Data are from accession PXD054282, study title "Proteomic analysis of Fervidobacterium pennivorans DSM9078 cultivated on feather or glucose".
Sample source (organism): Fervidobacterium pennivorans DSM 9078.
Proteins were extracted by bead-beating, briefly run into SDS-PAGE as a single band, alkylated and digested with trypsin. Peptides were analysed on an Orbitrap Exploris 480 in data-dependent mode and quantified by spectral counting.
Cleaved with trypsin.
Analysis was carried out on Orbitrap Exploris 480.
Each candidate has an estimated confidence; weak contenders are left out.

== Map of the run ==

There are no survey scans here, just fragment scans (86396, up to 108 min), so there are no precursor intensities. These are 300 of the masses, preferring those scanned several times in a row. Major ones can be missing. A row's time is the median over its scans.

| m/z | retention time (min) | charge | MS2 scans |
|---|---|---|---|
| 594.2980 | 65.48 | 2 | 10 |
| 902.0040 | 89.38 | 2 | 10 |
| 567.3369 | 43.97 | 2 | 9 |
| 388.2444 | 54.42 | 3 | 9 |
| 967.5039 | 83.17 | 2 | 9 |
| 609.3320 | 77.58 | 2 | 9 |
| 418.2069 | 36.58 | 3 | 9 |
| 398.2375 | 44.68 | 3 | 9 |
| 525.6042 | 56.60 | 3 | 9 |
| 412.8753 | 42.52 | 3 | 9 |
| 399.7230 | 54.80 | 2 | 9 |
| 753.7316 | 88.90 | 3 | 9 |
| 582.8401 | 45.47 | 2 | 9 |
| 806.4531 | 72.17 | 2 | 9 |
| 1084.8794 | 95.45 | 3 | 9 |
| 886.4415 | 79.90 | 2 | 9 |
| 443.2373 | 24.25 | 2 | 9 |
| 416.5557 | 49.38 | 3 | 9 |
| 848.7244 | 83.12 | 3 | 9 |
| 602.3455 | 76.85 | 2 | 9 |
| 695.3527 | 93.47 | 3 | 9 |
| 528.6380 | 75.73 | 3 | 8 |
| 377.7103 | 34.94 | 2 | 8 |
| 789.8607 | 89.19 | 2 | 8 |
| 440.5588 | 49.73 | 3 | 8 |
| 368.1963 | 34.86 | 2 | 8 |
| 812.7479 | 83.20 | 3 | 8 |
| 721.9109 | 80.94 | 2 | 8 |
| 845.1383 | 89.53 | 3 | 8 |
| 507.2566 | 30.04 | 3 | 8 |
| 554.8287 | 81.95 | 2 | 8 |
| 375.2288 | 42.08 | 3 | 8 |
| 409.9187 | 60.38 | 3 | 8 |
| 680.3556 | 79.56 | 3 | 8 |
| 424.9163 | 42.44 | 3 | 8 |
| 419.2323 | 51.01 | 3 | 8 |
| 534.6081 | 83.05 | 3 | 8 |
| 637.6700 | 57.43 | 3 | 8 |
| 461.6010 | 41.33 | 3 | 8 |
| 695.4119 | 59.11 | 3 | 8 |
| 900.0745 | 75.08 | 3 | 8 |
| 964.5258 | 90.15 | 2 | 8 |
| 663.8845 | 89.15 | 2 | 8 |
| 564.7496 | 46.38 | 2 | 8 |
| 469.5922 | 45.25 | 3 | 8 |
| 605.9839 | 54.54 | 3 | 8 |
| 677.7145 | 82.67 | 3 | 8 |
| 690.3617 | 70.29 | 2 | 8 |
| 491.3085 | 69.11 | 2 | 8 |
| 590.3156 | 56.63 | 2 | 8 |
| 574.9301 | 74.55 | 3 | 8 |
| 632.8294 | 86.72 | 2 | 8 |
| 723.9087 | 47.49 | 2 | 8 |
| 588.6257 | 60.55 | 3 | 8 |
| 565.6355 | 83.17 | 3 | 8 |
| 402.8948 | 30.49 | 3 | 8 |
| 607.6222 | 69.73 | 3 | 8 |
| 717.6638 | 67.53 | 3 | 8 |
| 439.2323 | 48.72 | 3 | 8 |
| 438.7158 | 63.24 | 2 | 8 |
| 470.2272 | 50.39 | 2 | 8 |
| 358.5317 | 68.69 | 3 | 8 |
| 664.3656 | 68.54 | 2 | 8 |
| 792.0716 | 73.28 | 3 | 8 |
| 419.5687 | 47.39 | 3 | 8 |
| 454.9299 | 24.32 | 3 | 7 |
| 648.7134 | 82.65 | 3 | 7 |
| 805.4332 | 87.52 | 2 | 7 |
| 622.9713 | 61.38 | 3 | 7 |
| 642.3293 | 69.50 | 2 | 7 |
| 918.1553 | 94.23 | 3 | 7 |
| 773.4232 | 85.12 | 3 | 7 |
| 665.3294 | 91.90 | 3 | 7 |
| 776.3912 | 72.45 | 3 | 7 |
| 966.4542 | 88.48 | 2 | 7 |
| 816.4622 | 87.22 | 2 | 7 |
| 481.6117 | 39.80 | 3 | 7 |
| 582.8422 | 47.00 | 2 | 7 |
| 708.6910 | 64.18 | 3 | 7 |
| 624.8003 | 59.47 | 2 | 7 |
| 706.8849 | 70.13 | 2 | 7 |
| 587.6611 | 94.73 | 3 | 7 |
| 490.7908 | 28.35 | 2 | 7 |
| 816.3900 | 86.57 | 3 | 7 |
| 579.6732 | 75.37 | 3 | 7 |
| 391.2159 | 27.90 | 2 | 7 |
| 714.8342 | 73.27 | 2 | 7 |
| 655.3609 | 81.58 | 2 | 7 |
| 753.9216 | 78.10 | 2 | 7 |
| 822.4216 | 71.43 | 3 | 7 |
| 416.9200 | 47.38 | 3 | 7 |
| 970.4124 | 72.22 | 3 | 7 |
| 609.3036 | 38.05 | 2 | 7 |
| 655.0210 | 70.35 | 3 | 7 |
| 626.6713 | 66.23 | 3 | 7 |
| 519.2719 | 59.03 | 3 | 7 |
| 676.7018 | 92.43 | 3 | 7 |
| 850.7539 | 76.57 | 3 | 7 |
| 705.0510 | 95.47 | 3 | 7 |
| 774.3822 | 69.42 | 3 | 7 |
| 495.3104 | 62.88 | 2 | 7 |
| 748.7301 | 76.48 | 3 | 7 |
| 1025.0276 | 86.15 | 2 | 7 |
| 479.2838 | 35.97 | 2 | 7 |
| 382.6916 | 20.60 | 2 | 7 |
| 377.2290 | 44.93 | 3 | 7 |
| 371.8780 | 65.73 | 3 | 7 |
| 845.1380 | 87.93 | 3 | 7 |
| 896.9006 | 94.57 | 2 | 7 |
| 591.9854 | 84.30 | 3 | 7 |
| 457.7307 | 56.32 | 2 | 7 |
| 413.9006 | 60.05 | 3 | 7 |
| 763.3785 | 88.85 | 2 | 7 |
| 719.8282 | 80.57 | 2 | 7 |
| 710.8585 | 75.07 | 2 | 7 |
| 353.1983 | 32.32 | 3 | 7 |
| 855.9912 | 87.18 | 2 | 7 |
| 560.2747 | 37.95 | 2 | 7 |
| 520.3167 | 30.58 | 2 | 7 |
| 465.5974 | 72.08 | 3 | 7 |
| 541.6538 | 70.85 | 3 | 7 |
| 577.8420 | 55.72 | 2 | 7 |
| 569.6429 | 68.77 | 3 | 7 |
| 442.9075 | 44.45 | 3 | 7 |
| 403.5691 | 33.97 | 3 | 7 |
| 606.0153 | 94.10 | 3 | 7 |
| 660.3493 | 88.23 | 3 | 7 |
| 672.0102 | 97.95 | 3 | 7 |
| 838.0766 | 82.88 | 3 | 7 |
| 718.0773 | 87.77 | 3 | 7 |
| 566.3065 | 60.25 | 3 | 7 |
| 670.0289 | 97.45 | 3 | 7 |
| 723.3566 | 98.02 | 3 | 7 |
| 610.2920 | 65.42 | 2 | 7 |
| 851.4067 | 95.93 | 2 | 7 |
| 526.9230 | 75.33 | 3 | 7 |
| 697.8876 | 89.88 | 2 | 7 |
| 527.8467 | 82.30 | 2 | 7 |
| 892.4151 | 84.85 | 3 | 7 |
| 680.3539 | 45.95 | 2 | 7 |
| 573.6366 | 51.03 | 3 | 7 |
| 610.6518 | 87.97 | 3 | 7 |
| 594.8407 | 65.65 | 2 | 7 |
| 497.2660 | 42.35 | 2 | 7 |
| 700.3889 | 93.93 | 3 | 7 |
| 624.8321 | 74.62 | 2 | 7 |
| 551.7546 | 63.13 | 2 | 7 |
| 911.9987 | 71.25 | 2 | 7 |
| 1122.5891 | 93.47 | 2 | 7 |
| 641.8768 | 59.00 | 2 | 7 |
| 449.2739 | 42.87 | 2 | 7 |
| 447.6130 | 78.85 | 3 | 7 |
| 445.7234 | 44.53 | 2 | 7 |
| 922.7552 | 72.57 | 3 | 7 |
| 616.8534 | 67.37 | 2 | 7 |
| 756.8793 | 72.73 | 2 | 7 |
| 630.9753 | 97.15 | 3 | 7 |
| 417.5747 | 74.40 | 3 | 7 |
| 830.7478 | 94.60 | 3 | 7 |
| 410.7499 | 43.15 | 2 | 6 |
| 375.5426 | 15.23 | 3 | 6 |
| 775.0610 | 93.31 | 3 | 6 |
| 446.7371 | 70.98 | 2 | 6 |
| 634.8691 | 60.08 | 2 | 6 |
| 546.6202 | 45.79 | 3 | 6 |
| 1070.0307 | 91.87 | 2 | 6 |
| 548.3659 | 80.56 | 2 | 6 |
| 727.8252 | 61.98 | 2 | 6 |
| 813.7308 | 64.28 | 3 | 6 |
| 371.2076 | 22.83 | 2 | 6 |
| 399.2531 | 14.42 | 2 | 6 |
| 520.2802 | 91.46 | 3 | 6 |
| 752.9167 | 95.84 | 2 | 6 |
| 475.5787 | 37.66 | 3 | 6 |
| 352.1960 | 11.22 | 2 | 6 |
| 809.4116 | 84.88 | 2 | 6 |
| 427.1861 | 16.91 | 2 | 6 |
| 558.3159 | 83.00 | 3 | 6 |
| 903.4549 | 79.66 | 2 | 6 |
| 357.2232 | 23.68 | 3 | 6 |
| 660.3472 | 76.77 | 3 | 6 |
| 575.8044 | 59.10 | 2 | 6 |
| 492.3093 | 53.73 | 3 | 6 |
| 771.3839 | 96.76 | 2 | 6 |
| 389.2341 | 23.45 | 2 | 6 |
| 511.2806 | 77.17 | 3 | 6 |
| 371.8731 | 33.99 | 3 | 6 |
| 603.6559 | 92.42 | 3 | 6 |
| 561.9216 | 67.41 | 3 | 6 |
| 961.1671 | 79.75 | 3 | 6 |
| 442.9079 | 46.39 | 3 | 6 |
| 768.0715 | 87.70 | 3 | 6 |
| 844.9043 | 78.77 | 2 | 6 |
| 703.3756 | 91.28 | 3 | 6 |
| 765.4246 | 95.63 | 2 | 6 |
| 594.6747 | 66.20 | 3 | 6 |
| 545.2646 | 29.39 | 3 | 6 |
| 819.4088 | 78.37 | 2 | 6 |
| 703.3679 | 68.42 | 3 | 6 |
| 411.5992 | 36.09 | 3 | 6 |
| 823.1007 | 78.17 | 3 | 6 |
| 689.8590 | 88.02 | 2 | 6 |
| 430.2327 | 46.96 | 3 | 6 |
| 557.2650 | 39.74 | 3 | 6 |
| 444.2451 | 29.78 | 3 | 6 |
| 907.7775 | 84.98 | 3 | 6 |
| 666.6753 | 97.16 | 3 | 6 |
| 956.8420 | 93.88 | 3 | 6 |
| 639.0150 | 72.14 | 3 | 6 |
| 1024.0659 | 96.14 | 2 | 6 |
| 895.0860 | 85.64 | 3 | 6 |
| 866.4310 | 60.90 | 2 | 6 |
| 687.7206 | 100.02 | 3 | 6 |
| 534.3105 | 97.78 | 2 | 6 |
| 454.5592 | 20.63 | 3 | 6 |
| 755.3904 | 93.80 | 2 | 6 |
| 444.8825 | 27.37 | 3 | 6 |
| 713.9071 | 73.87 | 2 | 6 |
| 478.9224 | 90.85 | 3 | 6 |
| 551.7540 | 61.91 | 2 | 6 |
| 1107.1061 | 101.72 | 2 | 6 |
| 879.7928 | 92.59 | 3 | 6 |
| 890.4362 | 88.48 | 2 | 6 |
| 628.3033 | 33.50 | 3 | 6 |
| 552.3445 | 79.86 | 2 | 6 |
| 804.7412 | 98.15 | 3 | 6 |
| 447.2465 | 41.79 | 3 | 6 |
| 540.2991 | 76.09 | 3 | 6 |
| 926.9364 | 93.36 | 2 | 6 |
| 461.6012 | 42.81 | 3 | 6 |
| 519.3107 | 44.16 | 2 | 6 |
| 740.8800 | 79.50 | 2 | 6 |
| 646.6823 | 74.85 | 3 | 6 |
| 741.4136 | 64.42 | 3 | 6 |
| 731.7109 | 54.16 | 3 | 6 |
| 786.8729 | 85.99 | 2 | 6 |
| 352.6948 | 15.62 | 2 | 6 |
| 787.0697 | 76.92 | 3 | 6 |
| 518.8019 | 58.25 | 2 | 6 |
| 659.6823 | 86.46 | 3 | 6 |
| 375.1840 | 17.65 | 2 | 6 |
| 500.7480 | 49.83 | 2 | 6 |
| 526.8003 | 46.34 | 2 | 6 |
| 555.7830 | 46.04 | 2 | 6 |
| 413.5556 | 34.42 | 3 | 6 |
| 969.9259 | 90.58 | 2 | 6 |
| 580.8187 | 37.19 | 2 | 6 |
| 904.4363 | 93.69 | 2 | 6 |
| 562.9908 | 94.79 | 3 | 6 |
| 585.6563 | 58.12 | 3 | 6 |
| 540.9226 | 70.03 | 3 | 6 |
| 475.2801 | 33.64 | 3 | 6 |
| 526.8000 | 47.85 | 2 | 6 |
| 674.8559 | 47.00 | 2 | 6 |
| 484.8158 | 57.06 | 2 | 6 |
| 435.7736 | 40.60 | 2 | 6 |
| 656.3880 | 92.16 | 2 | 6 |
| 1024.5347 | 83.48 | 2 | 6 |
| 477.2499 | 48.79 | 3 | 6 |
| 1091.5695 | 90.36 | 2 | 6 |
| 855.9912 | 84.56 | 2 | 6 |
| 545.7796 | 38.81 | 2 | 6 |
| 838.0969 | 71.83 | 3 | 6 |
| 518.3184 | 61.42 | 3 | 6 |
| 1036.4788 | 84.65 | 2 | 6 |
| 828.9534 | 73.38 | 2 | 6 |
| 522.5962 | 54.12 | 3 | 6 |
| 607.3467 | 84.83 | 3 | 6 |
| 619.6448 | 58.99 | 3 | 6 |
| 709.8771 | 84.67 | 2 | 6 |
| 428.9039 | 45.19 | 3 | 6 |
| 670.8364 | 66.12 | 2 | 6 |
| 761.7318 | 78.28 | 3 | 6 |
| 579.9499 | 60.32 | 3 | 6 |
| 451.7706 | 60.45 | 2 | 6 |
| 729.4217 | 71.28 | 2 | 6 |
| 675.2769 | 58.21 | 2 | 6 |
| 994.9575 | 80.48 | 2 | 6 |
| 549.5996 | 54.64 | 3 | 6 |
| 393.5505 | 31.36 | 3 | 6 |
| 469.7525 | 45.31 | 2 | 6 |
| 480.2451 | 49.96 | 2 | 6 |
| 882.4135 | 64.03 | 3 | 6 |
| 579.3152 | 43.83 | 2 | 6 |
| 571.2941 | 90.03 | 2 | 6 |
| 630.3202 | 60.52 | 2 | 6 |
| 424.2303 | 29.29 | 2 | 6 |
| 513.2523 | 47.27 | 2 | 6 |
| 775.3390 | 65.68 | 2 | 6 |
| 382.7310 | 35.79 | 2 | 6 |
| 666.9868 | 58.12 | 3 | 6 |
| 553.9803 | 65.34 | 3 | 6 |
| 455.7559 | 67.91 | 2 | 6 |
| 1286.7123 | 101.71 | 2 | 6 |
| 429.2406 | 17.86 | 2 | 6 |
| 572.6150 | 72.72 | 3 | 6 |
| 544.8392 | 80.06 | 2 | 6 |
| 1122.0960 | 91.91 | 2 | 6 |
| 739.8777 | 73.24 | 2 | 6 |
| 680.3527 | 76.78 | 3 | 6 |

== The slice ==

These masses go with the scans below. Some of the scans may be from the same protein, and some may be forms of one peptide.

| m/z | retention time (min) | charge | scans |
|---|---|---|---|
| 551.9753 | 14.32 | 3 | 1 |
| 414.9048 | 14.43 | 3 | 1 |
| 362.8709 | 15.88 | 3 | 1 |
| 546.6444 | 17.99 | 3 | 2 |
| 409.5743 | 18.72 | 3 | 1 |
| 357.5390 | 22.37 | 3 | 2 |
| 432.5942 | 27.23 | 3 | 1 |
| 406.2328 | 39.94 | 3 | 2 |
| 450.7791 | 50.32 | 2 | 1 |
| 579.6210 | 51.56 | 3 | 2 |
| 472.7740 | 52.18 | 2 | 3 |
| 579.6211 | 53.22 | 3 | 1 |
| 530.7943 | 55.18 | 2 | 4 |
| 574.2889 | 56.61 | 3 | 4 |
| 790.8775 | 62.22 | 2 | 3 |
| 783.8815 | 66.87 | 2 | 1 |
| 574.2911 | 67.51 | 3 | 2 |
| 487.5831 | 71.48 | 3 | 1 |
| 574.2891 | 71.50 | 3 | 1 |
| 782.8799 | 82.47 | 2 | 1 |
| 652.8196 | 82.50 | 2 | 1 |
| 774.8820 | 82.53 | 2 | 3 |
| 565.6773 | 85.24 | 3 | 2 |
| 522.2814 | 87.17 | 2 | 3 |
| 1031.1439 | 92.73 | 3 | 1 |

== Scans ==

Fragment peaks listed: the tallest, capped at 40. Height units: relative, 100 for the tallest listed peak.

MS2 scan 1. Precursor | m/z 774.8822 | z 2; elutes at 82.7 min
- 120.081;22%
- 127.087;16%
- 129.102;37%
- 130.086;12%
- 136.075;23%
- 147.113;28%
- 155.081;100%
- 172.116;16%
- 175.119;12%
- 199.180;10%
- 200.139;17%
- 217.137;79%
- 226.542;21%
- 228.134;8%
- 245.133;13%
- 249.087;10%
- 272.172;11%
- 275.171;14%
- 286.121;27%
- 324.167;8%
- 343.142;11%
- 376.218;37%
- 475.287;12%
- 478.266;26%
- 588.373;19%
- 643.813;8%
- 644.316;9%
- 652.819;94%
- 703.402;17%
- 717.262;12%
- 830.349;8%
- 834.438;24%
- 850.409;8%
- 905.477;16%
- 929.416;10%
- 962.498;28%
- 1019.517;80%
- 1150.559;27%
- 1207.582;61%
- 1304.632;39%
Call: MIPGMGGAMDLVTGAK
Probability: 0.99
Alternative assignments: -
Source protein: 3-oxoacid CoA-transferase, B subunit (Ferpe_0537, H9UAY2)
Fragment assignments:
m/z 127.09: internal PG-CO
m/z 129.10: y1-H2O+
m/z 130.09: y1-NH3+
m/z 147.11: y1+
m/z 155.08: internal PG
m/z 200.14: y2-H2O+
m/z 217.14: a2+
m/z 245.13: b2+
m/z 275.17: y3+
m/z 286.12: internal PGM
m/z 343.14: internal PGMG
m/z 376.22: y4+
m/z 475.29: y5+
m/z 588.37: y6+
m/z 643.81: y14-H2O++
m/z 644.32: y14-H2O++ isotope
m/z 652.82: y14++
m/z 703.40: y7+
m/z 834.44: y8+
m/z 905.48: y9+
m/z 962.50: y10+
m/z 1019.52: y11+
m/z 1150.56: y12+
m/z 1207.58: y13+
m/z 1304.63: y14+

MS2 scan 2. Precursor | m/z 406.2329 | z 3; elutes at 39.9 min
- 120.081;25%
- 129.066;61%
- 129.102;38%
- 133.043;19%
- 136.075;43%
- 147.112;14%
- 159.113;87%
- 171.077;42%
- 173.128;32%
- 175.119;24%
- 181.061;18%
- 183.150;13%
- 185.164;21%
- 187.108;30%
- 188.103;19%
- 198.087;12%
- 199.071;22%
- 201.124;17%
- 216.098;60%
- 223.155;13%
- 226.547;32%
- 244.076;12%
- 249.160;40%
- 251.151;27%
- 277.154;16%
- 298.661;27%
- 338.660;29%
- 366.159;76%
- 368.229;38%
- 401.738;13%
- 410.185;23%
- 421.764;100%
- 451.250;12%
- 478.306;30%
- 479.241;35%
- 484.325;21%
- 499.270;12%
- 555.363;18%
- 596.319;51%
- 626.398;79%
Call: C[Carbamidomethyl]TLPLTSIRR
Probability: 0.90
Alternative assignments: -
Source protein: 3-oxoacid CoA-transferase, B subunit (Ferpe_0537, H9UAY2)
Fragment assignments:
m/z 133.04: a1+
m/z 175.12: y1+
m/z 244.08: b2-H2O+
m/z 421.76: y7++
m/z 478.31: y8++

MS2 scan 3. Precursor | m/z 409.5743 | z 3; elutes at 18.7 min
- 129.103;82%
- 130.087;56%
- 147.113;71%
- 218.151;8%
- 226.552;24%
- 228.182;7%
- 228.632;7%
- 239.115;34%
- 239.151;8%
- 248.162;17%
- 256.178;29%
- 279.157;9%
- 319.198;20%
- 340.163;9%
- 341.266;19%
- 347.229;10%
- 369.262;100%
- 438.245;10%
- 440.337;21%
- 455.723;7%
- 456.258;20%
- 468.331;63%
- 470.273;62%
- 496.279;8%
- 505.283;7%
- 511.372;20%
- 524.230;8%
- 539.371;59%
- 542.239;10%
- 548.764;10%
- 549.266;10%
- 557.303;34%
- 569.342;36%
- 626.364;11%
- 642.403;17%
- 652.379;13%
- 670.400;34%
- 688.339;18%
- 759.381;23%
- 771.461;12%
Call: RVIVAMTHTAK
Probability: 0.99
Alternative assignments: -
Source protein: 3-oxoacid CoA-transferase, B subunit (Ferpe_0537, H9UAY2)
Fragment assignments:
m/z 129.10: y1-H2O+
m/z 130.09: y1-NH3+
m/z 147.11: y1+
m/z 218.15: y2+
m/z 228.18: a2+
m/z 228.63: y4++
m/z 239.12: internal TH
m/z 239.15: b2-NH3+
m/z 256.18: b2+
m/z 279.16: y5++
m/z 319.20: y3+
m/z 340.16: internal THT
m/z 341.27: a3+
m/z 369.26: b3+
m/z 438.25: y4-H2O+
m/z 440.34: a4+
m/z 456.26: y4+
m/z 468.33: b4+
m/z 496.28: b9-H2O++
m/z 505.28: b9++
m/z 511.37: a5+
m/z 539.37: b5+
m/z 557.30: y5+
m/z 670.40: b6+
m/z 688.34: y6+
m/z 759.38: y7+
m/z 771.46: b7+

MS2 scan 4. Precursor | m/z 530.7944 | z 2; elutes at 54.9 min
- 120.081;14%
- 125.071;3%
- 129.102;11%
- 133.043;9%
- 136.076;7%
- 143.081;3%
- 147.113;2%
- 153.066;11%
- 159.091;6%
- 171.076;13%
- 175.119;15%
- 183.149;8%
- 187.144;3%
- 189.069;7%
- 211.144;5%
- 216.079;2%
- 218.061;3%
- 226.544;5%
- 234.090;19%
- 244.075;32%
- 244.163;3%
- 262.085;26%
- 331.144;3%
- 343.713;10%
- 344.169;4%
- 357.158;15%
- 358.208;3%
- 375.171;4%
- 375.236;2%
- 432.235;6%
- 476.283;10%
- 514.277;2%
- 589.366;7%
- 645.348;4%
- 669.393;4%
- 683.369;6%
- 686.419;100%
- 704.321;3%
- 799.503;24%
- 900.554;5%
Call: C[Carbamidomethyl]TLPLTSIR
Probability: 0.99
Alternative assignments: -
Source protein: 3-oxoacid CoA-transferase, B subunit (Ferpe_0537, H9UAY2)
Fragment assignments:
m/z 133.04: a1+
m/z 175.12: y1+
m/z 183.15: internal LP-CO
m/z 211.14: internal LP
m/z 234.09: a2+
m/z 244.08: b2-H2O+
m/z 262.09: b2+
m/z 343.71: y6++
m/z 357.16: b3-H2O+
m/z 358.21: y3-NH3+
m/z 375.17: b3+
m/z 375.24: y3+
m/z 476.28: y4+
m/z 589.37: y5+
m/z 669.39: y6-NH3+
m/z 686.42: y6+
m/z 799.50: y7+
m/z 900.55: y8+

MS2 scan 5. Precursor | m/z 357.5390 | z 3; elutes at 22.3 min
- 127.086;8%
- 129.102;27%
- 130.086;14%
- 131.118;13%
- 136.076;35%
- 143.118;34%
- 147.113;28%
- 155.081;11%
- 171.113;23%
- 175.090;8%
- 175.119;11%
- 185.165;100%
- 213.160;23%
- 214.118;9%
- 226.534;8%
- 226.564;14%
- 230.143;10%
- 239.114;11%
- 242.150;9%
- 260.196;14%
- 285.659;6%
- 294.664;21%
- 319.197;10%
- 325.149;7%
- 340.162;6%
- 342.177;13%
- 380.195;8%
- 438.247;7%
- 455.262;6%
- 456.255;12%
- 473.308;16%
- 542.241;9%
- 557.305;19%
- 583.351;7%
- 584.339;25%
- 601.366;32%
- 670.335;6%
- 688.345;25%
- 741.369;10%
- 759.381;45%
Compared with scan 3, the neutral mass is about 156.11 Da lighter. Recurring here: that scan's y1+, y3+, y4+, y5+, y6+ and y7+. Shifted by that mass: scan 3's b3+ to 213.16 (b2+ here).
Call: VIVAMTHTAK
Probability: 0.99
Alternative assignments: -
Source protein: 3-oxoacid CoA-transferase, B subunit (Ferpe_0537, H9UAY2)
Fragment assignments:
m/z 129.10: y1-H2O+
m/z 130.09: y1-NH3+
m/z 143.12: internal VA-CO
m/z 147.11: y1+
m/z 171.11: internal VA
m/z 185.17: a2+
m/z 213.16: b2+
m/z 239.11: internal TH
m/z 319.20: y3+
m/z 340.16: internal THT
m/z 380.20: y7++
m/z 438.25: y4-H2O+
m/z 456.26: y4+
m/z 557.31: y5+
m/z 670.34: y6-H2O+
m/z 688.35: y6+
m/z 741.37: y7-H2O+
m/z 759.38: y7+

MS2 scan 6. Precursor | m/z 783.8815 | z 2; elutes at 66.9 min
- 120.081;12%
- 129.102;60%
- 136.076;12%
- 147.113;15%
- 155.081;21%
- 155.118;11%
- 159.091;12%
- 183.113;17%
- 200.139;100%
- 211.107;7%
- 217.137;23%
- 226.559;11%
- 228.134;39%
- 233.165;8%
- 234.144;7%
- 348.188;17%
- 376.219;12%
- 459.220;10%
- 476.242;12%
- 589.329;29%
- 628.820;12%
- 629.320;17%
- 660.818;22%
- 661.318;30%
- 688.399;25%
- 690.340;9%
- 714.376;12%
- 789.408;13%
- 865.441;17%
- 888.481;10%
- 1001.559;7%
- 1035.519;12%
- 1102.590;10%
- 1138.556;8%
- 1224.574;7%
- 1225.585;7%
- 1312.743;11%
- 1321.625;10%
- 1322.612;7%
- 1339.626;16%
Call: MIPGMGGAM[Oxidation]DLVTGAK via the M+2 peak
Probability: 0.80
Alternative assignments: -
Source protein: 3-oxoacid CoA-transferase, B subunit (Ferpe_0537, H9UAY2), if the peptide is right
Fragment assignments:
m/z 129.10: y1-H2O+
m/z 147.11: y1+
m/z 200.14: y2-H2O+
m/z 217.14: a2+
m/z 376.22: y4+
m/z 628.82: y14-CH4SO++
m/z 629.32: y14-CH4SO++ isotope
m/z 660.82: y14++
m/z 661.32: y14++ isotope
m/z 1035.52: y11+

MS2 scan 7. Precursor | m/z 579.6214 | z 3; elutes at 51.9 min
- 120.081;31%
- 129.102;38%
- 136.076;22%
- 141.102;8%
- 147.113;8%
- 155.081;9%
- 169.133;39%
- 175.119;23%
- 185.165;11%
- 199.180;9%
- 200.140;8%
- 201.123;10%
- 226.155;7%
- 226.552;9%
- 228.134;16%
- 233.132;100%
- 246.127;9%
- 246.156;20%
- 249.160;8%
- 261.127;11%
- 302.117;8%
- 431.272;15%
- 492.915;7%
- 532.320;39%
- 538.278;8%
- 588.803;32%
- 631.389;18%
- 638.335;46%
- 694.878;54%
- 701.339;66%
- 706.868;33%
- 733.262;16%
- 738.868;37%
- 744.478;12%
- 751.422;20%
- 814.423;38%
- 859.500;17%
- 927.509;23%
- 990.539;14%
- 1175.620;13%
Call: M[Oxidation]IPGM[Oxidation]GGAMDLVTGAKR
Probability: 0.98
Alternative assignments: -
Source protein: 3-oxoacid CoA-transferase, B subunit (Ferpe_0537, H9UAY2)
Fragment assignments:
m/z 175.12: y1+
m/z 233.13: a2+
m/z 261.13: b2+
m/z 302.12: internal PGM[Oxidation]
m/z 431.27: y4+
m/z 492.92: y15+++
m/z 532.32: y5+
m/z 631.39: y6+
m/z 706.87: y15-CH4SO++
m/z 738.87: y15++
m/z 744.48: y7+
m/z 859.50: y8+
m/z 990.54: y9+
m/z 1175.62: y12+

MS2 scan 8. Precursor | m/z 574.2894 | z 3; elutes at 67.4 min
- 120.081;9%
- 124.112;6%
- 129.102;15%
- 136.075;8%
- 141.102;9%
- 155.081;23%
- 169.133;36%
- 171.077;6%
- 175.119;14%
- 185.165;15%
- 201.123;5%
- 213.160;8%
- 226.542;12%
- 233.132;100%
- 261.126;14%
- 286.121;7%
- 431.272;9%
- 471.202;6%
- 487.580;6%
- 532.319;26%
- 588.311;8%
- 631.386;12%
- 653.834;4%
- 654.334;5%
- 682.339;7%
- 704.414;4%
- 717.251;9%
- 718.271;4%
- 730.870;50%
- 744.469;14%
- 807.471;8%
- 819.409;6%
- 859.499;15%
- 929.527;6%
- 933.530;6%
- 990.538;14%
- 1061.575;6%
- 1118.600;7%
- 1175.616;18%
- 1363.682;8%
Against scan 7, this peptide measures about 16.00 Da lighter. The peaks in common include that scan's y1+, y4+, y5+, y6+, y7+, y8+, y9+ and y12+. Moved by the same mass, divided by the ion's charge: that scan's y15++ to 730.87, y15+++ to 487.58.
Call: M[Oxidation]IPGMGGAMDLVTGAKR
Probability: 0.99
Alternative assignments: -
Source protein: 3-oxoacid CoA-transferase, B subunit (Ferpe_0537, H9UAY2)
Fragment assignments:
m/z 155.08: internal PG
m/z 175.12: y1+
m/z 185.17: internal LV-CO
m/z 201.12: internal VT
m/z 213.16: internal LV
m/z 233.13: a2+
m/z 261.13: b2+
m/z 286.12: internal PGM
m/z 431.27: y4+
m/z 471.20: internal PGMGGA
m/z 487.58: y15+++
m/z 532.32: y5+
m/z 588.31: y12++
m/z 631.39: y6+
m/z 653.83: y13++
m/z 654.33: y13++ isotope
m/z 682.34: y14++
m/z 730.87: y15++
m/z 744.47: y7+
m/z 859.50: y8+
m/z 990.54: y9+
m/z 1061.58: y10+
m/z 1118.60: y11+
m/z 1175.62: y12+
m/z 1363.68: y14+

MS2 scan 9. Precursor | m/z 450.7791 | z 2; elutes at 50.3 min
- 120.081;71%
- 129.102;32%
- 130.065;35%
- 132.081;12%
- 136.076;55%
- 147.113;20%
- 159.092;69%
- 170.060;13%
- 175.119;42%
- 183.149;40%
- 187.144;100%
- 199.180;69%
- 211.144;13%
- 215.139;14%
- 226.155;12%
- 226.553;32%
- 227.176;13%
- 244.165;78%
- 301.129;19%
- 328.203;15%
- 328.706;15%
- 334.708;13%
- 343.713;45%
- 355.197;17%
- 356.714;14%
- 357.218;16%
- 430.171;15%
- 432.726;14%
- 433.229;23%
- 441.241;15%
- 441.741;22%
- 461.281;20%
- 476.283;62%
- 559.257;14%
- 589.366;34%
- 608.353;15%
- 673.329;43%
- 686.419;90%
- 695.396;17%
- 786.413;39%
Compared with scan 4, this peptide measures about 160.03 Da lighter. Recurring here: that scan's y1+, y4+, y5+, y6+ and y6++. Moved by the same mass: that scan's b3+ to 215.14 (b2+ here).
Call: TLPLTSIR
Probability: 0.98
Alternative assignments: -
Source protein: 3-oxoacid CoA-transferase, B subunit (Ferpe_0537, H9UAY2)
Fragment assignments:
m/z 175.12: y1+
m/z 187.14: a2+
m/z 215.14: b2+
m/z 334.71: y6-H2O++
m/z 343.71: y6++
m/z 476.28: y4+
m/z 589.37: y5+
m/z 686.42: y6+

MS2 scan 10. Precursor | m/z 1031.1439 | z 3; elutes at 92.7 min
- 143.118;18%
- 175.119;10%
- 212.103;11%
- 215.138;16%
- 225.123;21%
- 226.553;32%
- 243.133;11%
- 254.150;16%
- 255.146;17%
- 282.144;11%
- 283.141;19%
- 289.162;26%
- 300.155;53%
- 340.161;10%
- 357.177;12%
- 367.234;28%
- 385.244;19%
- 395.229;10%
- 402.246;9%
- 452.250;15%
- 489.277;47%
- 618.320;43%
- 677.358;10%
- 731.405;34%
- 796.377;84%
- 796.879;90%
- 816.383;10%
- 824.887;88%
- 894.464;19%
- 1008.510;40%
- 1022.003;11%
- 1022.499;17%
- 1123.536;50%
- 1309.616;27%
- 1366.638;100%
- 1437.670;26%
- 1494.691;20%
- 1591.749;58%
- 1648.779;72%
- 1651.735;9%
Call: not identified
Some peaks fit a peptide that may have been co-isolated: ELGIGPGAGWDNYIESINR [z=2] - y1+ 175.12, b2+ 243.13, y2+ 289.16, b3+ 300.16, y3+ 402.25, y4+ 489.28, y5+ 618.32, y6+ 731.41, y7+ 894.46, y8+ 1008.51, y9+ 1123.54, y10+ 1309.62, y11+ 1366.64, y12+ 1437.67, y13+ 1494.69, y14+ 1591.75, y15+ 1648.78

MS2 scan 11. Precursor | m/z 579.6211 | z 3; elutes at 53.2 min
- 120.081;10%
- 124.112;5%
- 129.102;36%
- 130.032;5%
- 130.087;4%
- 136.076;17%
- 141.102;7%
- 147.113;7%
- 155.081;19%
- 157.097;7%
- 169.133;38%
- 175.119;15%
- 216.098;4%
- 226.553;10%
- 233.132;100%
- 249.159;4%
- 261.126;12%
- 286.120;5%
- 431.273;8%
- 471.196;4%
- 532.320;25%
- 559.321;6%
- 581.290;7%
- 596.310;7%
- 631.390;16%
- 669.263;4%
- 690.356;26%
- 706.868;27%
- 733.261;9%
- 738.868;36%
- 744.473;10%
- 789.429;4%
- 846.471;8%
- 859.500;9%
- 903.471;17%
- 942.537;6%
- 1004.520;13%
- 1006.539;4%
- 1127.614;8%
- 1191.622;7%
Same precursor as scan 7. A modification may sit on another residue here, which would move the fragments between the two sites. Recurring here: scan 7's b2+, y1+, y4+, y5+, y6+, y7+, y8+ and y15++.
Call: M[Oxidation]IPGMGGAM[Oxidation]DLVTGAKR
Probability: 0.99
Alternative assignments: -
Source protein: 3-oxoacid CoA-transferase, B subunit (Ferpe_0537, H9UAY2)
Fragment assignments:
m/z 155.08: internal PG
m/z 175.12: y1+
m/z 233.13: a2+
m/z 261.13: b2+
m/z 286.12: internal PGM
m/z 431.27: y4+
m/z 532.32: y5+
m/z 596.31: y12++
m/z 631.39: y6+
m/z 706.87: y15-CH4SO++
m/z 738.87: y15++
m/z 744.47: y7+
m/z 859.50: y8+
m/z 942.54: y9-CH4SO+
m/z 1006.54: y9+
m/z 1127.61: y12-CH4SO+
m/z 1191.62: y12+

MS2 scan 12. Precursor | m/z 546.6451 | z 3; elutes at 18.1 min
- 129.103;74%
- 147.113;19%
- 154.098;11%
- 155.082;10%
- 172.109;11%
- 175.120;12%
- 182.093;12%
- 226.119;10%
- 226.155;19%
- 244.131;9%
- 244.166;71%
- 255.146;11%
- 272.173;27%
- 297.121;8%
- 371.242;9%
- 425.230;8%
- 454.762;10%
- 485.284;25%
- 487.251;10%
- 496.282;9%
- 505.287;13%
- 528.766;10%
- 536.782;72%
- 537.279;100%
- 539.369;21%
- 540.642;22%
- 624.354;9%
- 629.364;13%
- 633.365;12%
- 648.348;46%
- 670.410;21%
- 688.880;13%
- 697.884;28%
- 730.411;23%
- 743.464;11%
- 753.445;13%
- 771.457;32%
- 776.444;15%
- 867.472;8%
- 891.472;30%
Compared with scan 3, the neutral mass is about 411.21 Da heavier. Shared peaks include scan 3's b5+, b6+, b7+, b9++ and y1+. Shifted by that mass: scan 3's y2+ to 629.36 (y6+ here), y3+ to 730.41 (y7+ here), y4+ to 867.47 (y8+ here).
Call: RVIVAMTHTAKGEPK
Probability: 0.99
Alternative assignments: -
Source protein: 3-oxoacid CoA-transferase, B subunit (Ferpe_0537, H9UAY2)
Fragment assignments:
m/z 129.10: y1-H2O+
m/z 147.11: y1+
m/z 226.16: b4-NH3++
m/z 244.17: y2+
m/z 425.23: y8-H2O++
m/z 454.76: b8++
m/z 496.28: b9-H2O++
m/z 505.29: b9++
m/z 539.37: b5+
m/z 540.64: precursor-H2O+++
m/z 624.35: b12-H2O++
m/z 629.36: y6+
m/z 633.37: b12++
m/z 670.41: b6+
m/z 688.88: b13-H2O++
m/z 697.88: b13++
m/z 730.41: y7+
m/z 743.46: a7+
m/z 753.45: b7-H2O+
m/z 771.46: b7+
m/z 867.47: y8+
Likely interfering peptide: QADKYNVPR [z=2] - y1+ 175.12, y2+ 272.17, y3+ 371.24, y4+ 485.28, y5+ 648.35, y6+ 776.44, y7+ 891.47

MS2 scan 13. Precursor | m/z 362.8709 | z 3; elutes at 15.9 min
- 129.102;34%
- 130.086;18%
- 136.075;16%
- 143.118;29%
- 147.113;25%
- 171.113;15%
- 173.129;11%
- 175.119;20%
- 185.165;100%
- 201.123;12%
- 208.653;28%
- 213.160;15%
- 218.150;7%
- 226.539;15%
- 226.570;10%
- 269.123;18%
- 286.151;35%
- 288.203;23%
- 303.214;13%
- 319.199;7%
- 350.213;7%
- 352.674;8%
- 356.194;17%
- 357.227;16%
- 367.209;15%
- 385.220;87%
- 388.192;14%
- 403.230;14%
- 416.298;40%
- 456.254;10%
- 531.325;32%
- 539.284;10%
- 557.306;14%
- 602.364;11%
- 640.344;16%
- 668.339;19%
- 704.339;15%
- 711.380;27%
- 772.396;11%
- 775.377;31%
Compared with scan 5, the neutral mass is about 16.00 Da heavier. The peaks in common include scan 5's b2+, y1+, y3+, y4+ and y5+. Moved by the same mass, divided by the ion's charge: scan 5's y6+ to 704.34, y7+ to 775.38, y7++ to 388.19.
Call: VIVAM[Oxidation]THTAK
Probability: 0.99
Alternative assignments: -
Source protein: 3-oxoacid CoA-transferase, B subunit (Ferpe_0537, H9UAY2)
Fragment assignments:
m/z 129.10: y1-H2O+
m/z 130.09: y1-NH3+
m/z 147.11: y1+
m/z 185.17: a2+
m/z 201.12: y2-NH3+
m/z 213.16: b2+
m/z 218.15: y2+
m/z 319.20: y3+
m/z 352.67: y6++
m/z 356.19: y7-CH4SO++
m/z 388.19: y7++
m/z 456.25: y4+
m/z 557.31: y5+
m/z 640.34: y6-CH4SO+
m/z 704.34: y6+
m/z 711.38: y7-CH4SO+
m/z 775.38: y7+

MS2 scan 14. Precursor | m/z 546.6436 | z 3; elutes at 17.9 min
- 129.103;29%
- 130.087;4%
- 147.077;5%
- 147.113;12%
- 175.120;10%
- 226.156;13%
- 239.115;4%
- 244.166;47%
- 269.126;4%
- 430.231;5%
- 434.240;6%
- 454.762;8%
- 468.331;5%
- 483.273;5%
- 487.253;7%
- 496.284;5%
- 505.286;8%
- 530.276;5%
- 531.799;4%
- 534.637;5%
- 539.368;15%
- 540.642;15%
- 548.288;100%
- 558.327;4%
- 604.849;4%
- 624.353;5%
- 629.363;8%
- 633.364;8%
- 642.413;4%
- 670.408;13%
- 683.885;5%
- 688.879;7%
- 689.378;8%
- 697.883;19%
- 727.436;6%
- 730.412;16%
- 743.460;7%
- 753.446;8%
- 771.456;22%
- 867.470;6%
The same precursor as scan 12 and at about the same time. The peaks in common include that scan's b9++, b12++, b13++, y1+, y2+, y6+, y7+ and y8+.
Call: RVIVAMTHTAKGEPK
Probability: 0.99
Alternative assignments: -
Source protein: 3-oxoacid CoA-transferase, B subunit (Ferpe_0537, H9UAY2)
Fragment assignments:
m/z 129.10: y1-H2O+
m/z 130.09: y1-NH3+
m/z 147.11: y1+
m/z 226.16: b4-NH3++
m/z 239.12: internal TH
m/z 244.17: y2+
m/z 430.23: y4+
m/z 434.24: y8++
m/z 454.76: b8++
m/z 468.33: b4+
m/z 496.28: b9-H2O++
m/z 505.29: b9++
m/z 531.80: b10-H2O++
m/z 539.37: b5+
m/z 540.64: precursor-H2O+++
m/z 558.33: y5+
m/z 604.85: b11++
m/z 624.35: b12-H2O++
m/z 629.36: y6+
m/z 633.36: b12++
m/z 642.41: a6+
m/z 670.41: b6+
m/z 688.88: b13-H2O++
m/z 689.38: b13-H2O++ isotope
m/z 697.88: b13++
m/z 730.41: y7+
m/z 743.46: a7+
m/z 753.45: b7-H2O+
m/z 771.46: b7+
m/z 867.47: y8+

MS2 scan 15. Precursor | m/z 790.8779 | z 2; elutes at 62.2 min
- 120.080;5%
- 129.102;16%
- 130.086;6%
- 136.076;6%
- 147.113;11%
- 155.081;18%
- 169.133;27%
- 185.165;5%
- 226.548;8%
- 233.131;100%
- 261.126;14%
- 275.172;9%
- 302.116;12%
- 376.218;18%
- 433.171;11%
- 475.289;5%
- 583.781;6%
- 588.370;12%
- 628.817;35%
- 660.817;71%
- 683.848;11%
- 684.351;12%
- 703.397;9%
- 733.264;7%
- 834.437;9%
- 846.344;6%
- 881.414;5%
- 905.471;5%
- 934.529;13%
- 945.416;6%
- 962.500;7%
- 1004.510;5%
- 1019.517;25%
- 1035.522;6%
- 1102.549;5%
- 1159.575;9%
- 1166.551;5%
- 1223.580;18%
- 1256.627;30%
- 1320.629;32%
Relative to scan 1, this peptide measures about 31.99 Da heavier. The peaks in common include that scan's y4+, y5+, y6+, y7+, y8+, y9+, y10+ and y11+.
Call: M[Oxidation]IPGM[Oxidation]GGAMDLVTGAK
Probability: 0.99
Alternative assignments: -
Source protein: 3-oxoacid CoA-transferase, B subunit (Ferpe_0537, H9UAY2)
Fragment assignments:
m/z 129.10: y1-H2O+
m/z 130.09: y1-NH3+
m/z 147.11: y1+
m/z 155.08: internal PG
m/z 233.13: a2+
m/z 261.13: b2+
m/z 275.17: y3+
m/z 302.12: internal PGM[Oxidation]
m/z 376.22: y4+
m/z 475.29: y5+
m/z 583.78: y12++
m/z 588.37: y6+
m/z 628.82: y14-CH4SO++
m/z 660.82: y14++
m/z 703.40: y7+
m/z 834.44: y8+
m/z 905.47: y9+
m/z 962.50: y10+
m/z 1019.52: y11+
m/z 1102.55: y12-CH4SO+
m/z 1159.58: y13-CH4SO+
m/z 1166.55: y12+
m/z 1223.58: y13+
m/z 1256.63: y14-CH4SO+
m/z 1320.63: y14+

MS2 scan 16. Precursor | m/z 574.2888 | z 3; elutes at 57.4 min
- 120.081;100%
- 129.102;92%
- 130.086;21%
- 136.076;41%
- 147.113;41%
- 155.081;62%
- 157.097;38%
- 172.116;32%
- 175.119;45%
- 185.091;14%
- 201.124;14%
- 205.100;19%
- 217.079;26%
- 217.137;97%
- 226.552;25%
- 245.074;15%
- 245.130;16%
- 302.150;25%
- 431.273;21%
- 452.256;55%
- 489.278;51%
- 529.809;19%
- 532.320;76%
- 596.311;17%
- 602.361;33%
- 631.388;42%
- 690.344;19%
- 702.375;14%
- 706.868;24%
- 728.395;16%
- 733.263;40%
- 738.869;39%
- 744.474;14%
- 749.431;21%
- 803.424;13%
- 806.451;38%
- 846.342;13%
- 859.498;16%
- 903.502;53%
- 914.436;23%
Same precursor as scan 8, but 10 min earlier. A modification may sit on another residue here, which would move the fragments between the two sites. Recurring here: scan 8's y1+, y4+, y5+, y6+, y7+ and y8+.
Call: MIPGMGGAM[Oxidation]DLVTGAKR
Probability: 0.95
Alternative assignments: -
Source protein: 3-oxoacid CoA-transferase, B subunit (Ferpe_0537, H9UAY2)
Fragment assignments:
m/z 175.12: y1+
m/z 217.14: a2+
m/z 245.13: b2+
m/z 431.27: y4+
m/z 532.32: y5+
m/z 596.31: y12++
m/z 631.39: y6+
m/z 690.34: y14++
m/z 706.87: y15-CH4SO++
m/z 738.87: y15++
m/z 744.47: y7+
m/z 859.50: y8+

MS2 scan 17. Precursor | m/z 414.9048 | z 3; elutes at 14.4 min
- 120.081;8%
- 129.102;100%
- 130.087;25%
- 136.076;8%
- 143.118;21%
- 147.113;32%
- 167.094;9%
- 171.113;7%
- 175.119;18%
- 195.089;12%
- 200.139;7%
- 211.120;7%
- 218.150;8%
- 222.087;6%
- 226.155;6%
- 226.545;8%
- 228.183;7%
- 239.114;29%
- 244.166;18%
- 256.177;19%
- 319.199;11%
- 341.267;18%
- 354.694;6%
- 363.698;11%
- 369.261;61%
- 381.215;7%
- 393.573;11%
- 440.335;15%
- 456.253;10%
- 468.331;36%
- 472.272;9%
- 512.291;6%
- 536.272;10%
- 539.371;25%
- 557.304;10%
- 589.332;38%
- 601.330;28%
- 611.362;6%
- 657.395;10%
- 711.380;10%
Relative to scan 3, this peptide measures about 15.99 Da heavier. The peaks in common include that scan's b3+, b4+, b5+, y1+, y2+, y3+, y4+ and y5+.
Call: RVIVAM[Oxidation]THTAK
Probability: 0.99
Alternative assignments: -
Source protein: 3-oxoacid CoA-transferase, B subunit (Ferpe_0537, H9UAY2)
Fragment assignments:
m/z 120.08: b2-NH3++
m/z 129.10: y1-H2O+
m/z 130.09: y1-NH3+
m/z 147.11: y1+
m/z 200.14: y2-H2O+
m/z 218.15: y2+
m/z 226.16: b4-NH3++
m/z 228.18: a2+
m/z 256.18: b2+
m/z 319.20: y3+
m/z 341.27: a3+
m/z 369.26: b3+
m/z 393.57: precursor-CH4SO+++
m/z 440.34: a4+
m/z 456.25: y4+
m/z 468.33: b4+
m/z 539.37: b5+
m/z 557.30: y5+
m/z 711.38: y7-CH4SO+

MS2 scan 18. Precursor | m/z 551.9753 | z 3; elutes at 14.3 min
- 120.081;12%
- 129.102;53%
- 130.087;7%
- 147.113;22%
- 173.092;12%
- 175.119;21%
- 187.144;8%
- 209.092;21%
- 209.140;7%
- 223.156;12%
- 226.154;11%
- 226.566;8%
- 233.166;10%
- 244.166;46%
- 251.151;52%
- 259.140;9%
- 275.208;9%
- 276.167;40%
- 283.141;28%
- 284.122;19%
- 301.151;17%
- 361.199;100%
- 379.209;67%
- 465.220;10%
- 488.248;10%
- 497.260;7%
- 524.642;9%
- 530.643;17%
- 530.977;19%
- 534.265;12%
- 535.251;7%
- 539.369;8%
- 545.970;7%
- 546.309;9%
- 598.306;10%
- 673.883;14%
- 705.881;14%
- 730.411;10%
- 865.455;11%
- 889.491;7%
Against scan 12, the neutral mass is about 15.99 Da heavier. Recurring here: scan 12's b5+, y1+, y2+ and y7+. Shifted by that mass, divided by the ion's charge: scan 12's b13++ to 705.88.
Call: RVIVAM[Oxidation]THTAKGEPK
Probability: 0.90
Alternative assignments: -
Source protein: 3-oxoacid CoA-transferase, B subunit (Ferpe_0537, H9UAY2)
Fragment assignments:
m/z 120.08: b2-NH3++
m/z 129.10: y1-H2O+
m/z 130.09: y1-NH3+
m/z 147.11: y1+
m/z 226.15: b4-NH3++
m/z 244.17: y2+
m/z 530.64: precursor-CH4SO+++
m/z 530.98: precursor-CH4SO+++ isotope
m/z 539.37: b5+
m/z 545.97: precursor-H2O+++
m/z 546.31: precursor-H2O+++ isotope
m/z 705.88: b13++
m/z 730.41: y7+

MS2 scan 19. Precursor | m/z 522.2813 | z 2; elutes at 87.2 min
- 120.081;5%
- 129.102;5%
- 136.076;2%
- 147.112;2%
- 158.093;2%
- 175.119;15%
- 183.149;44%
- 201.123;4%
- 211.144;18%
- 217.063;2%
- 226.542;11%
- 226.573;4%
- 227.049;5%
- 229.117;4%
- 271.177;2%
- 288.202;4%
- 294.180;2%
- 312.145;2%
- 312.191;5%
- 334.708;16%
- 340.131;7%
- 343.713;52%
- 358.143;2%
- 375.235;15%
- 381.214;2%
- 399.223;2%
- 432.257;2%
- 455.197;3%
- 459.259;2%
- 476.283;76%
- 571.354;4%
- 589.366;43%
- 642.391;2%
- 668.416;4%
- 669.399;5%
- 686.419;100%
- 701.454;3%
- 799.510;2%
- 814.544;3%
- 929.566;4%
Against scan 4, this peptide measures about 17.03 Da lighter. The peaks in common include scan 4's y1+, y3+, y4+, y5+, y6+, y6++ and y7+. Moved by the same mass: that scan's b3+ to 358.14.
Call: C[Pyro-carbamidomethyl]TLPLTSIR
Probability: 0.75
Alternative assignments: -
Source protein: 3-oxoacid CoA-transferase, B subunit (Ferpe_0537, H9UAY2), if the peptide is right
Fragment assignments:
m/z 158.09: y1-NH3+
m/z 175.12: y1+
m/z 183.15: internal LP-CO
m/z 201.12: internal SI
m/z 211.14: internal LP
m/z 217.06: a2+
m/z 227.05: b2-H2O+
m/z 271.18: y2-NH3+
m/z 288.20: y2+
m/z 294.18: internal TLP-H2O
m/z 312.19: internal TLP
m/z 334.71: y6-H2O++
m/z 340.13: b3-H2O+
m/z 343.71: y6++
m/z 358.14: b3+
m/z 375.24: y3+
m/z 399.22: internal PLTS
m/z 455.20: b4+
m/z 459.26: y4-NH3+
m/z 476.28: y4+
m/z 571.35: y5-H2O+
m/z 589.37: y5+
m/z 669.40: y6-NH3+
m/z 686.42: y6+
m/z 799.51: y7+

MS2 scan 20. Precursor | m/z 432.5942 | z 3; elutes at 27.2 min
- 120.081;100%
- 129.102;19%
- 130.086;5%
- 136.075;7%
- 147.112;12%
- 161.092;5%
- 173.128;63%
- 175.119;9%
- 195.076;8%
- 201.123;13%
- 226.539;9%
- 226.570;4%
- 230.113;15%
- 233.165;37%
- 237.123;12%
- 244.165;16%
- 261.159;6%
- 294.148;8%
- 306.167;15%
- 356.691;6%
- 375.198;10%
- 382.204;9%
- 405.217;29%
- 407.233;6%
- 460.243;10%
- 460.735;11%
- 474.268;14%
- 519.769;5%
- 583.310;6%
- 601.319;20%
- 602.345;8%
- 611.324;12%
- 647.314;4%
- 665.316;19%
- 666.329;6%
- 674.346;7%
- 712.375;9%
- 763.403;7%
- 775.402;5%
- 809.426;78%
Call: none found
Some peaks fit a peptide that may have been co-isolated: FLTQPTHVAER [z=3] - y1+ 175.12, b2+ 261.16, y3+ 375.20, y4+ 474.27, y5+ 611.32, y6+ 712.38, y7+ 809.43

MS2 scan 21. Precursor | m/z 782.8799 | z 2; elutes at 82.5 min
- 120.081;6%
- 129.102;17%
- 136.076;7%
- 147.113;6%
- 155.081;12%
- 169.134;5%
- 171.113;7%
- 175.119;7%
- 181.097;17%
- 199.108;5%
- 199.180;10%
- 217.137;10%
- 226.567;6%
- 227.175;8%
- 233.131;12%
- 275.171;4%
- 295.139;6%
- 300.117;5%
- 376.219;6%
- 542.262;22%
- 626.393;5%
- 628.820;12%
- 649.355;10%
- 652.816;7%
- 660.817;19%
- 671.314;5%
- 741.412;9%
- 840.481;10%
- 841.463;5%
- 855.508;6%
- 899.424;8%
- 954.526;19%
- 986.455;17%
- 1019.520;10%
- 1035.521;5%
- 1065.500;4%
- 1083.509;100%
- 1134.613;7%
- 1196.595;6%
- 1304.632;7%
Call: MIPGM[Oxidation]GGAMDLVTGAK
Probability: 0.40
Alternative assignments: M[Oxidation]IPGMGGAMDLVTGAK [0.35]; MIPGMGGAM[Oxidation]DLVTGAK [0.15]
The site of the modification is ambiguous.
Source protein: 3-oxoacid CoA-transferase, B subunit (Ferpe_0537, H9UAY2)
Fragment assignments under the best match:
m/z 129.10: y1-H2O+
m/z 147.11: y1+
m/z 217.14: a2+
m/z 275.17: y3+
m/z 376.22: y4+
m/z 628.82: y14-CH4SO++
m/z 660.82: y14++
m/z 1019.52: y11+
Likely interfering peptide: IGKIDVDVNPTIPSDLEFGYR [z=3] - b2+ 171.11, y1+ 175.12, y5+ 671.31, b7+ 741.41, b8+ 840.48, y7+ 899.42, b9+ 954.53, y8+ 986.46, y9+ 1083.51, y10+ 1196.60

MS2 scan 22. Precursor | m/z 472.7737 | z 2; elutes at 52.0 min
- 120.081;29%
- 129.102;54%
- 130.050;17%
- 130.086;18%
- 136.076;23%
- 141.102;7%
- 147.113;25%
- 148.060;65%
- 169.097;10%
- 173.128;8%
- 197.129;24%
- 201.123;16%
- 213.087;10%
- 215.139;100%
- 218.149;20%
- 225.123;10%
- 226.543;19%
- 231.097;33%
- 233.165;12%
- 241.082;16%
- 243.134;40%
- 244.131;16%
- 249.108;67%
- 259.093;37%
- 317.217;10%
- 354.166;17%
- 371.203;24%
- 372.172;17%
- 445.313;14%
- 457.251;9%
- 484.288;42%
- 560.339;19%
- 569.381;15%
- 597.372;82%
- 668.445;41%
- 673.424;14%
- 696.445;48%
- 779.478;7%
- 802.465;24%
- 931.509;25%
Call: RVDLIVTE
Probability: 0.99
Alternative assignments: -
Source protein: 3-oxoacid CoA-transferase, B subunit (Ferpe_0537, H9UAY2)
Fragment assignments:
m/z 130.05: y1-H2O+
m/z 148.06: y1+
m/z 231.10: y2-H2O+
m/z 249.11: y2+
m/z 371.20: b3+
m/z 484.29: b4+
m/z 569.38: a5+
m/z 597.37: b5+
m/z 668.45: a6+
m/z 696.45: b6+
m/z 779.48: b7-H2O+

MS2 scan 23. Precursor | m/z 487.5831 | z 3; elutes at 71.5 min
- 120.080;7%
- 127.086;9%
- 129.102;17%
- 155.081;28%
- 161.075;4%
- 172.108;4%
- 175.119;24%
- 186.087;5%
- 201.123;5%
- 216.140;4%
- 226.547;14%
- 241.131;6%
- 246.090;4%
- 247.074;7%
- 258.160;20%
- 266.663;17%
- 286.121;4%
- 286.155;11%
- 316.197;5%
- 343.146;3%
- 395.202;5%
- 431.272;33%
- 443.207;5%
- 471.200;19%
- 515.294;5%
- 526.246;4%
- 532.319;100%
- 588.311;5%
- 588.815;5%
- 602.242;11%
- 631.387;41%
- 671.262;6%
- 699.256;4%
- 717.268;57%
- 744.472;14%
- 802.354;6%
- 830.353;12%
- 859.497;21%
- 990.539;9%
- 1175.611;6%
Relative to scan 16, the neutral mass is about 260.12 Da lighter. Recurring here: that scan's y1+, y4+, y5+, y6+, y7+ and y8+.
Call: PGMGGAMDLVTGAKR
Probability: 0.99
Alternative assignments: -
Source protein: 3-oxoacid CoA-transferase, B subunit (Ferpe_0537, H9UAY2)
Fragment assignments:
m/z 127.09: a2+
m/z 155.08: b2+
m/z 175.12: y1+
m/z 186.09: internal GGA
m/z 201.12: internal VT
m/z 216.14: y4++
m/z 246.09: internal GMG
m/z 247.07: internal MD
m/z 266.66: y5++
m/z 286.12: b3+
m/z 316.20: y6++
m/z 343.15: b4+
m/z 431.27: y4+
m/z 443.21: a6+
m/z 471.20: b6+
m/z 515.29: y5-NH3+
m/z 532.32: y5+
m/z 588.31: y12++
m/z 588.82: y12++ isotope
m/z 602.24: b7+
m/z 631.39: y6+
m/z 699.26: b8-H2O+
m/z 717.27: b8+
m/z 744.47: y7+
m/z 802.35: a9+
m/z 830.35: b9+
m/z 859.50: y8+
m/z 990.54: y9+
m/z 1175.61: y12+

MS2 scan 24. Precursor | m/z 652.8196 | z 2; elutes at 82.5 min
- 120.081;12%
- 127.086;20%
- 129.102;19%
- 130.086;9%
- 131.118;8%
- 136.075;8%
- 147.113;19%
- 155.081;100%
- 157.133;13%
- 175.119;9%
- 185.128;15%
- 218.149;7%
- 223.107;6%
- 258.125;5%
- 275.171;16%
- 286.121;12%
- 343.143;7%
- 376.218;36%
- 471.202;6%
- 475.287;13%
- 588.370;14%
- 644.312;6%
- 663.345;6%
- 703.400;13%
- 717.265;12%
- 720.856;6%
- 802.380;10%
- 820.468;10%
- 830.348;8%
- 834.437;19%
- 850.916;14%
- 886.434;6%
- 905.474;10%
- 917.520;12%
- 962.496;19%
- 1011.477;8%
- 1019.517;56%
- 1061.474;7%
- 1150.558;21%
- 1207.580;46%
Against scan 23, the neutral mass is about 156.10 Da lighter. Recurring here: that scan's b2+, b3+, b4+, b6+, b8+ and b9+. Moved by the same mass: that scan's y4+ to 275.17 (y3+ here), y5+ to 376.22 (y4+ here), y6+ to 475.29 (y5+ here), y7+ to 588.37 (y6+ here), y8+ to 703.40 (y7+ here).
Call: PGMGGAMDLVTGAK
Probability: 0.99
Alternative assignments: -
Source protein: 3-oxoacid CoA-transferase, B subunit (Ferpe_0537, H9UAY2)
Fragment assignments:
m/z 127.09: a2+
m/z 129.10: y1-H2O+
m/z 130.09: y1-NH3+
m/z 147.11: y1+
m/z 155.08: b2+
m/z 218.15: y2+
m/z 258.13: a3+
m/z 275.17: y3+
m/z 286.12: b3+
m/z 343.14: b4+
m/z 376.22: y4+
m/z 471.20: b6+
m/z 475.29: y5+
m/z 588.37: y6+
m/z 644.31: precursor-NH3++
m/z 703.40: y7+
m/z 717.27: b8+
m/z 830.35: b9+
m/z 834.44: y8+
m/z 905.47: y9+
m/z 962.50: y10+
m/z 1019.52: y11+
m/z 1150.56: y12+
m/z 1207.58: y13+

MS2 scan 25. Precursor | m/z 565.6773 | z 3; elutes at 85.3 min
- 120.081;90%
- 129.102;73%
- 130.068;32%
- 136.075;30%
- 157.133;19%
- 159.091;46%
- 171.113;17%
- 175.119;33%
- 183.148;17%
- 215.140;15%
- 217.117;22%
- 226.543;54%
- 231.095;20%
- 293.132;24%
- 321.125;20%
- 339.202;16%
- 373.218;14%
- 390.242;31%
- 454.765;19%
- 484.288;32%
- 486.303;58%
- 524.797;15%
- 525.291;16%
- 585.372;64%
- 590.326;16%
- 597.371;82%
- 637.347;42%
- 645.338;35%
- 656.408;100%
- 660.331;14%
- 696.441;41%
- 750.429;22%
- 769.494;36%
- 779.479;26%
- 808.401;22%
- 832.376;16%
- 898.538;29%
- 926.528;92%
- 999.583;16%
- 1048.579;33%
Against scan 22, this peptide measures about 750.48 Da heavier. The peaks in common include scan 22's b4+, b5+ and b6+. Moved by the same mass: that scan's y1+ to 898.54 (y8+ here), y2+ to 999.58 (y9+ here).
Call: RVDLIVTELAVIRPT
Probability: 0.99
Alternative assignments: -
Source protein: 3-oxoacid CoA-transferase, B subunit (Ferpe_0537, H9UAY2)
Fragment assignments:
m/z 120.08: b2-NH3++
m/z 171.11: internal AV
m/z 217.12: y2+
m/z 373.22: y3+
m/z 390.24: b7-H2O++
m/z 454.77: b8-H2O++
m/z 484.29: b4+
m/z 486.30: y4+
m/z 585.37: y5+
m/z 597.37: b5+
m/z 656.41: y6+
m/z 696.44: b6+
m/z 769.49: y7+
m/z 779.48: b7-H2O+
m/z 898.54: y8+
m/z 926.53: b8+
m/z 999.58: y9+

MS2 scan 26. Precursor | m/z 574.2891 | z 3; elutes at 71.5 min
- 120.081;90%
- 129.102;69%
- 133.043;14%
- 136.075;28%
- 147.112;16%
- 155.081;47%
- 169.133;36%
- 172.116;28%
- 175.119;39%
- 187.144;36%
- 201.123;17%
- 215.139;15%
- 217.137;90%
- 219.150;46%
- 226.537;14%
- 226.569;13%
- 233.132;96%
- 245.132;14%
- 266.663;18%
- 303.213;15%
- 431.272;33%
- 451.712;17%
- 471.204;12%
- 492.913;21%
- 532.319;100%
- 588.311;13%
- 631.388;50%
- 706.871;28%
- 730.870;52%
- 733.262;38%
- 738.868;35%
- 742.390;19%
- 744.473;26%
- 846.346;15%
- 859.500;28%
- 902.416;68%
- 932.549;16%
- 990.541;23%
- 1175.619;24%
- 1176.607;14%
Same precursor as scan 16, but 14 min later. A modification may sit on another residue here, which would move the fragments between the two sites. The peaks in common include that scan's b2+, y1+, y4+, y5+, y6+, y7+, y8+ and y15++.
Call: MIPGM[Oxidation]GGAMDLVTGAKR
Probability: 0.90
Alternative assignments: M[Oxidation]IPGMGGAMDLVTGAKR [0.10]
The site of the modification is ambiguous.
Source protein: 3-oxoacid CoA-transferase, B subunit (Ferpe_0537, H9UAY2)
Fragment assignments under the best match:
m/z 175.12: y1+
m/z 217.14: a2+
m/z 245.13: b2+
m/z 266.66: y5++
m/z 303.21: y2+
m/z 431.27: y4+
m/z 492.91: y15+++
m/z 532.32: y5+
m/z 588.31: y12++
m/z 631.39: y6+
m/z 706.87: y15-CH4SO++
m/z 738.87: y15++
m/z 744.47: y7+
m/z 859.50: y8+
m/z 990.54: y9+
m/z 1175.62: y12+

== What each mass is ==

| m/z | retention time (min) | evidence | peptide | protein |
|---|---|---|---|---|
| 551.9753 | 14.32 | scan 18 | RVIVAM[Oxidation]THTAKGEPK | 3-oxoacid CoA-transferase, B subunit (H9UAY2) |
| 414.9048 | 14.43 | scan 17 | RVIVAM[Oxidation]THTAK | 3-oxoacid CoA-transferase, B subunit (H9UAY2) |
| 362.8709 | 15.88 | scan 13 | VIVAM[Oxidation]THTAK | 3-oxoacid CoA-transferase, B subunit (H9UAY2) |
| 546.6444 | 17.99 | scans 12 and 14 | RVIVAMTHTAKGEPK | 3-oxoacid CoA-transferase, B subunit (H9UAY2) |
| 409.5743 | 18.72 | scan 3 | RVIVAMTHTAK | 3-oxoacid CoA-transferase, B subunit (H9UAY2) |
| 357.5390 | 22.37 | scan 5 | VIVAMTHTAK | 3-oxoacid CoA-transferase, B subunit (H9UAY2) |
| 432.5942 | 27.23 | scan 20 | not assigned | - |
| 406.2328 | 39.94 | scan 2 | C[Carbamidomethyl]TLPLTSIRR | 3-oxoacid CoA-transferase, B subunit (H9UAY2) |
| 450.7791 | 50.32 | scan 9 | TLPLTSIR | 3-oxoacid CoA-transferase, B subunit (H9UAY2) |
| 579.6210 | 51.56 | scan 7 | M[Oxidation]IPGM[Oxidation]GGAMDLVTGAKR | 3-oxoacid CoA-transferase, B subunit (H9UAY2) |
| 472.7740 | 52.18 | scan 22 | RVDLIVTE | 3-oxoacid CoA-transferase, B subunit (H9UAY2) |
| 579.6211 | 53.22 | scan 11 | M[Oxidation]IPGMGGAM[Oxidation]DLVTGAKR | 3-oxoacid CoA-transferase, B subunit (H9UAY2) |
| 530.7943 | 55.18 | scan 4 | C[Carbamidomethyl]TLPLTSIR | 3-oxoacid CoA-transferase, B subunit (H9UAY2) |
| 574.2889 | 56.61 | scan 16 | MIPGMGGAM[Oxidation]DLVTGAKR | 3-oxoacid CoA-transferase, B subunit (H9UAY2) |
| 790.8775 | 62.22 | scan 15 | M[Oxidation]IPGM[Oxidation]GGAMDLVTGAK | 3-oxoacid CoA-transferase, B subunit (H9UAY2) |
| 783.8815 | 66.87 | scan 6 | MIPGMGGAM[Oxidation]DLVTGAK via the M+2 peak (uncertain) | 3-oxoacid CoA-transferase, B subunit (H9UAY2), if the peptide is right |
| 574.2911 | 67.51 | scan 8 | M[Oxidation]IPGMGGAMDLVTGAKR | 3-oxoacid CoA-transferase, B subunit (H9UAY2) |
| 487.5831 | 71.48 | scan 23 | PGMGGAMDLVTGAKR | 3-oxoacid CoA-transferase, B subunit (H9UAY2) |
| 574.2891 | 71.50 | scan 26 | MIPGM[Oxidation]GGAMDLVTGAKR (site uncertain) | 3-oxoacid CoA-transferase, B subunit (H9UAY2) |
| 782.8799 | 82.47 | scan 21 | MIPGM[Oxidation]GGAMDLVTGAK (site uncertain) | 3-oxoacid CoA-transferase, B subunit (H9UAY2) |
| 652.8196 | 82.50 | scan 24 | PGMGGAMDLVTGAK | 3-oxoacid CoA-transferase, B subunit (H9UAY2) |
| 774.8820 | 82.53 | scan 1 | MIPGMGGAMDLVTGAK | 3-oxoacid CoA-transferase, B subunit (H9UAY2) |
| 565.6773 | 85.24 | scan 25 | RVDLIVTELAVIRPT | 3-oxoacid CoA-transferase, B subunit (H9UAY2) |
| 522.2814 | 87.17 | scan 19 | C[Pyro-carbamidomethyl]TLPLTSIR (uncertain) | 3-oxoacid CoA-transferase, B subunit (H9UAY2), if the peptide is right |
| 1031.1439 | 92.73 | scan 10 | not assigned | - |

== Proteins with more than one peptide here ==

- Scans 1, 2, 3, 4, 5, 7, 8, 9, 11, 12, 13, 14, 15, 16, 17, 18, 21, 22, 23, 24, 25 and 26: 12 peptides of 3-oxoacid CoA-transferase, B subunit (Ferpe_0537, H9UAY2). These scans cover residues 123-153 and 158-181 of its 216 residues. Scans 6 and 19 may belong here too.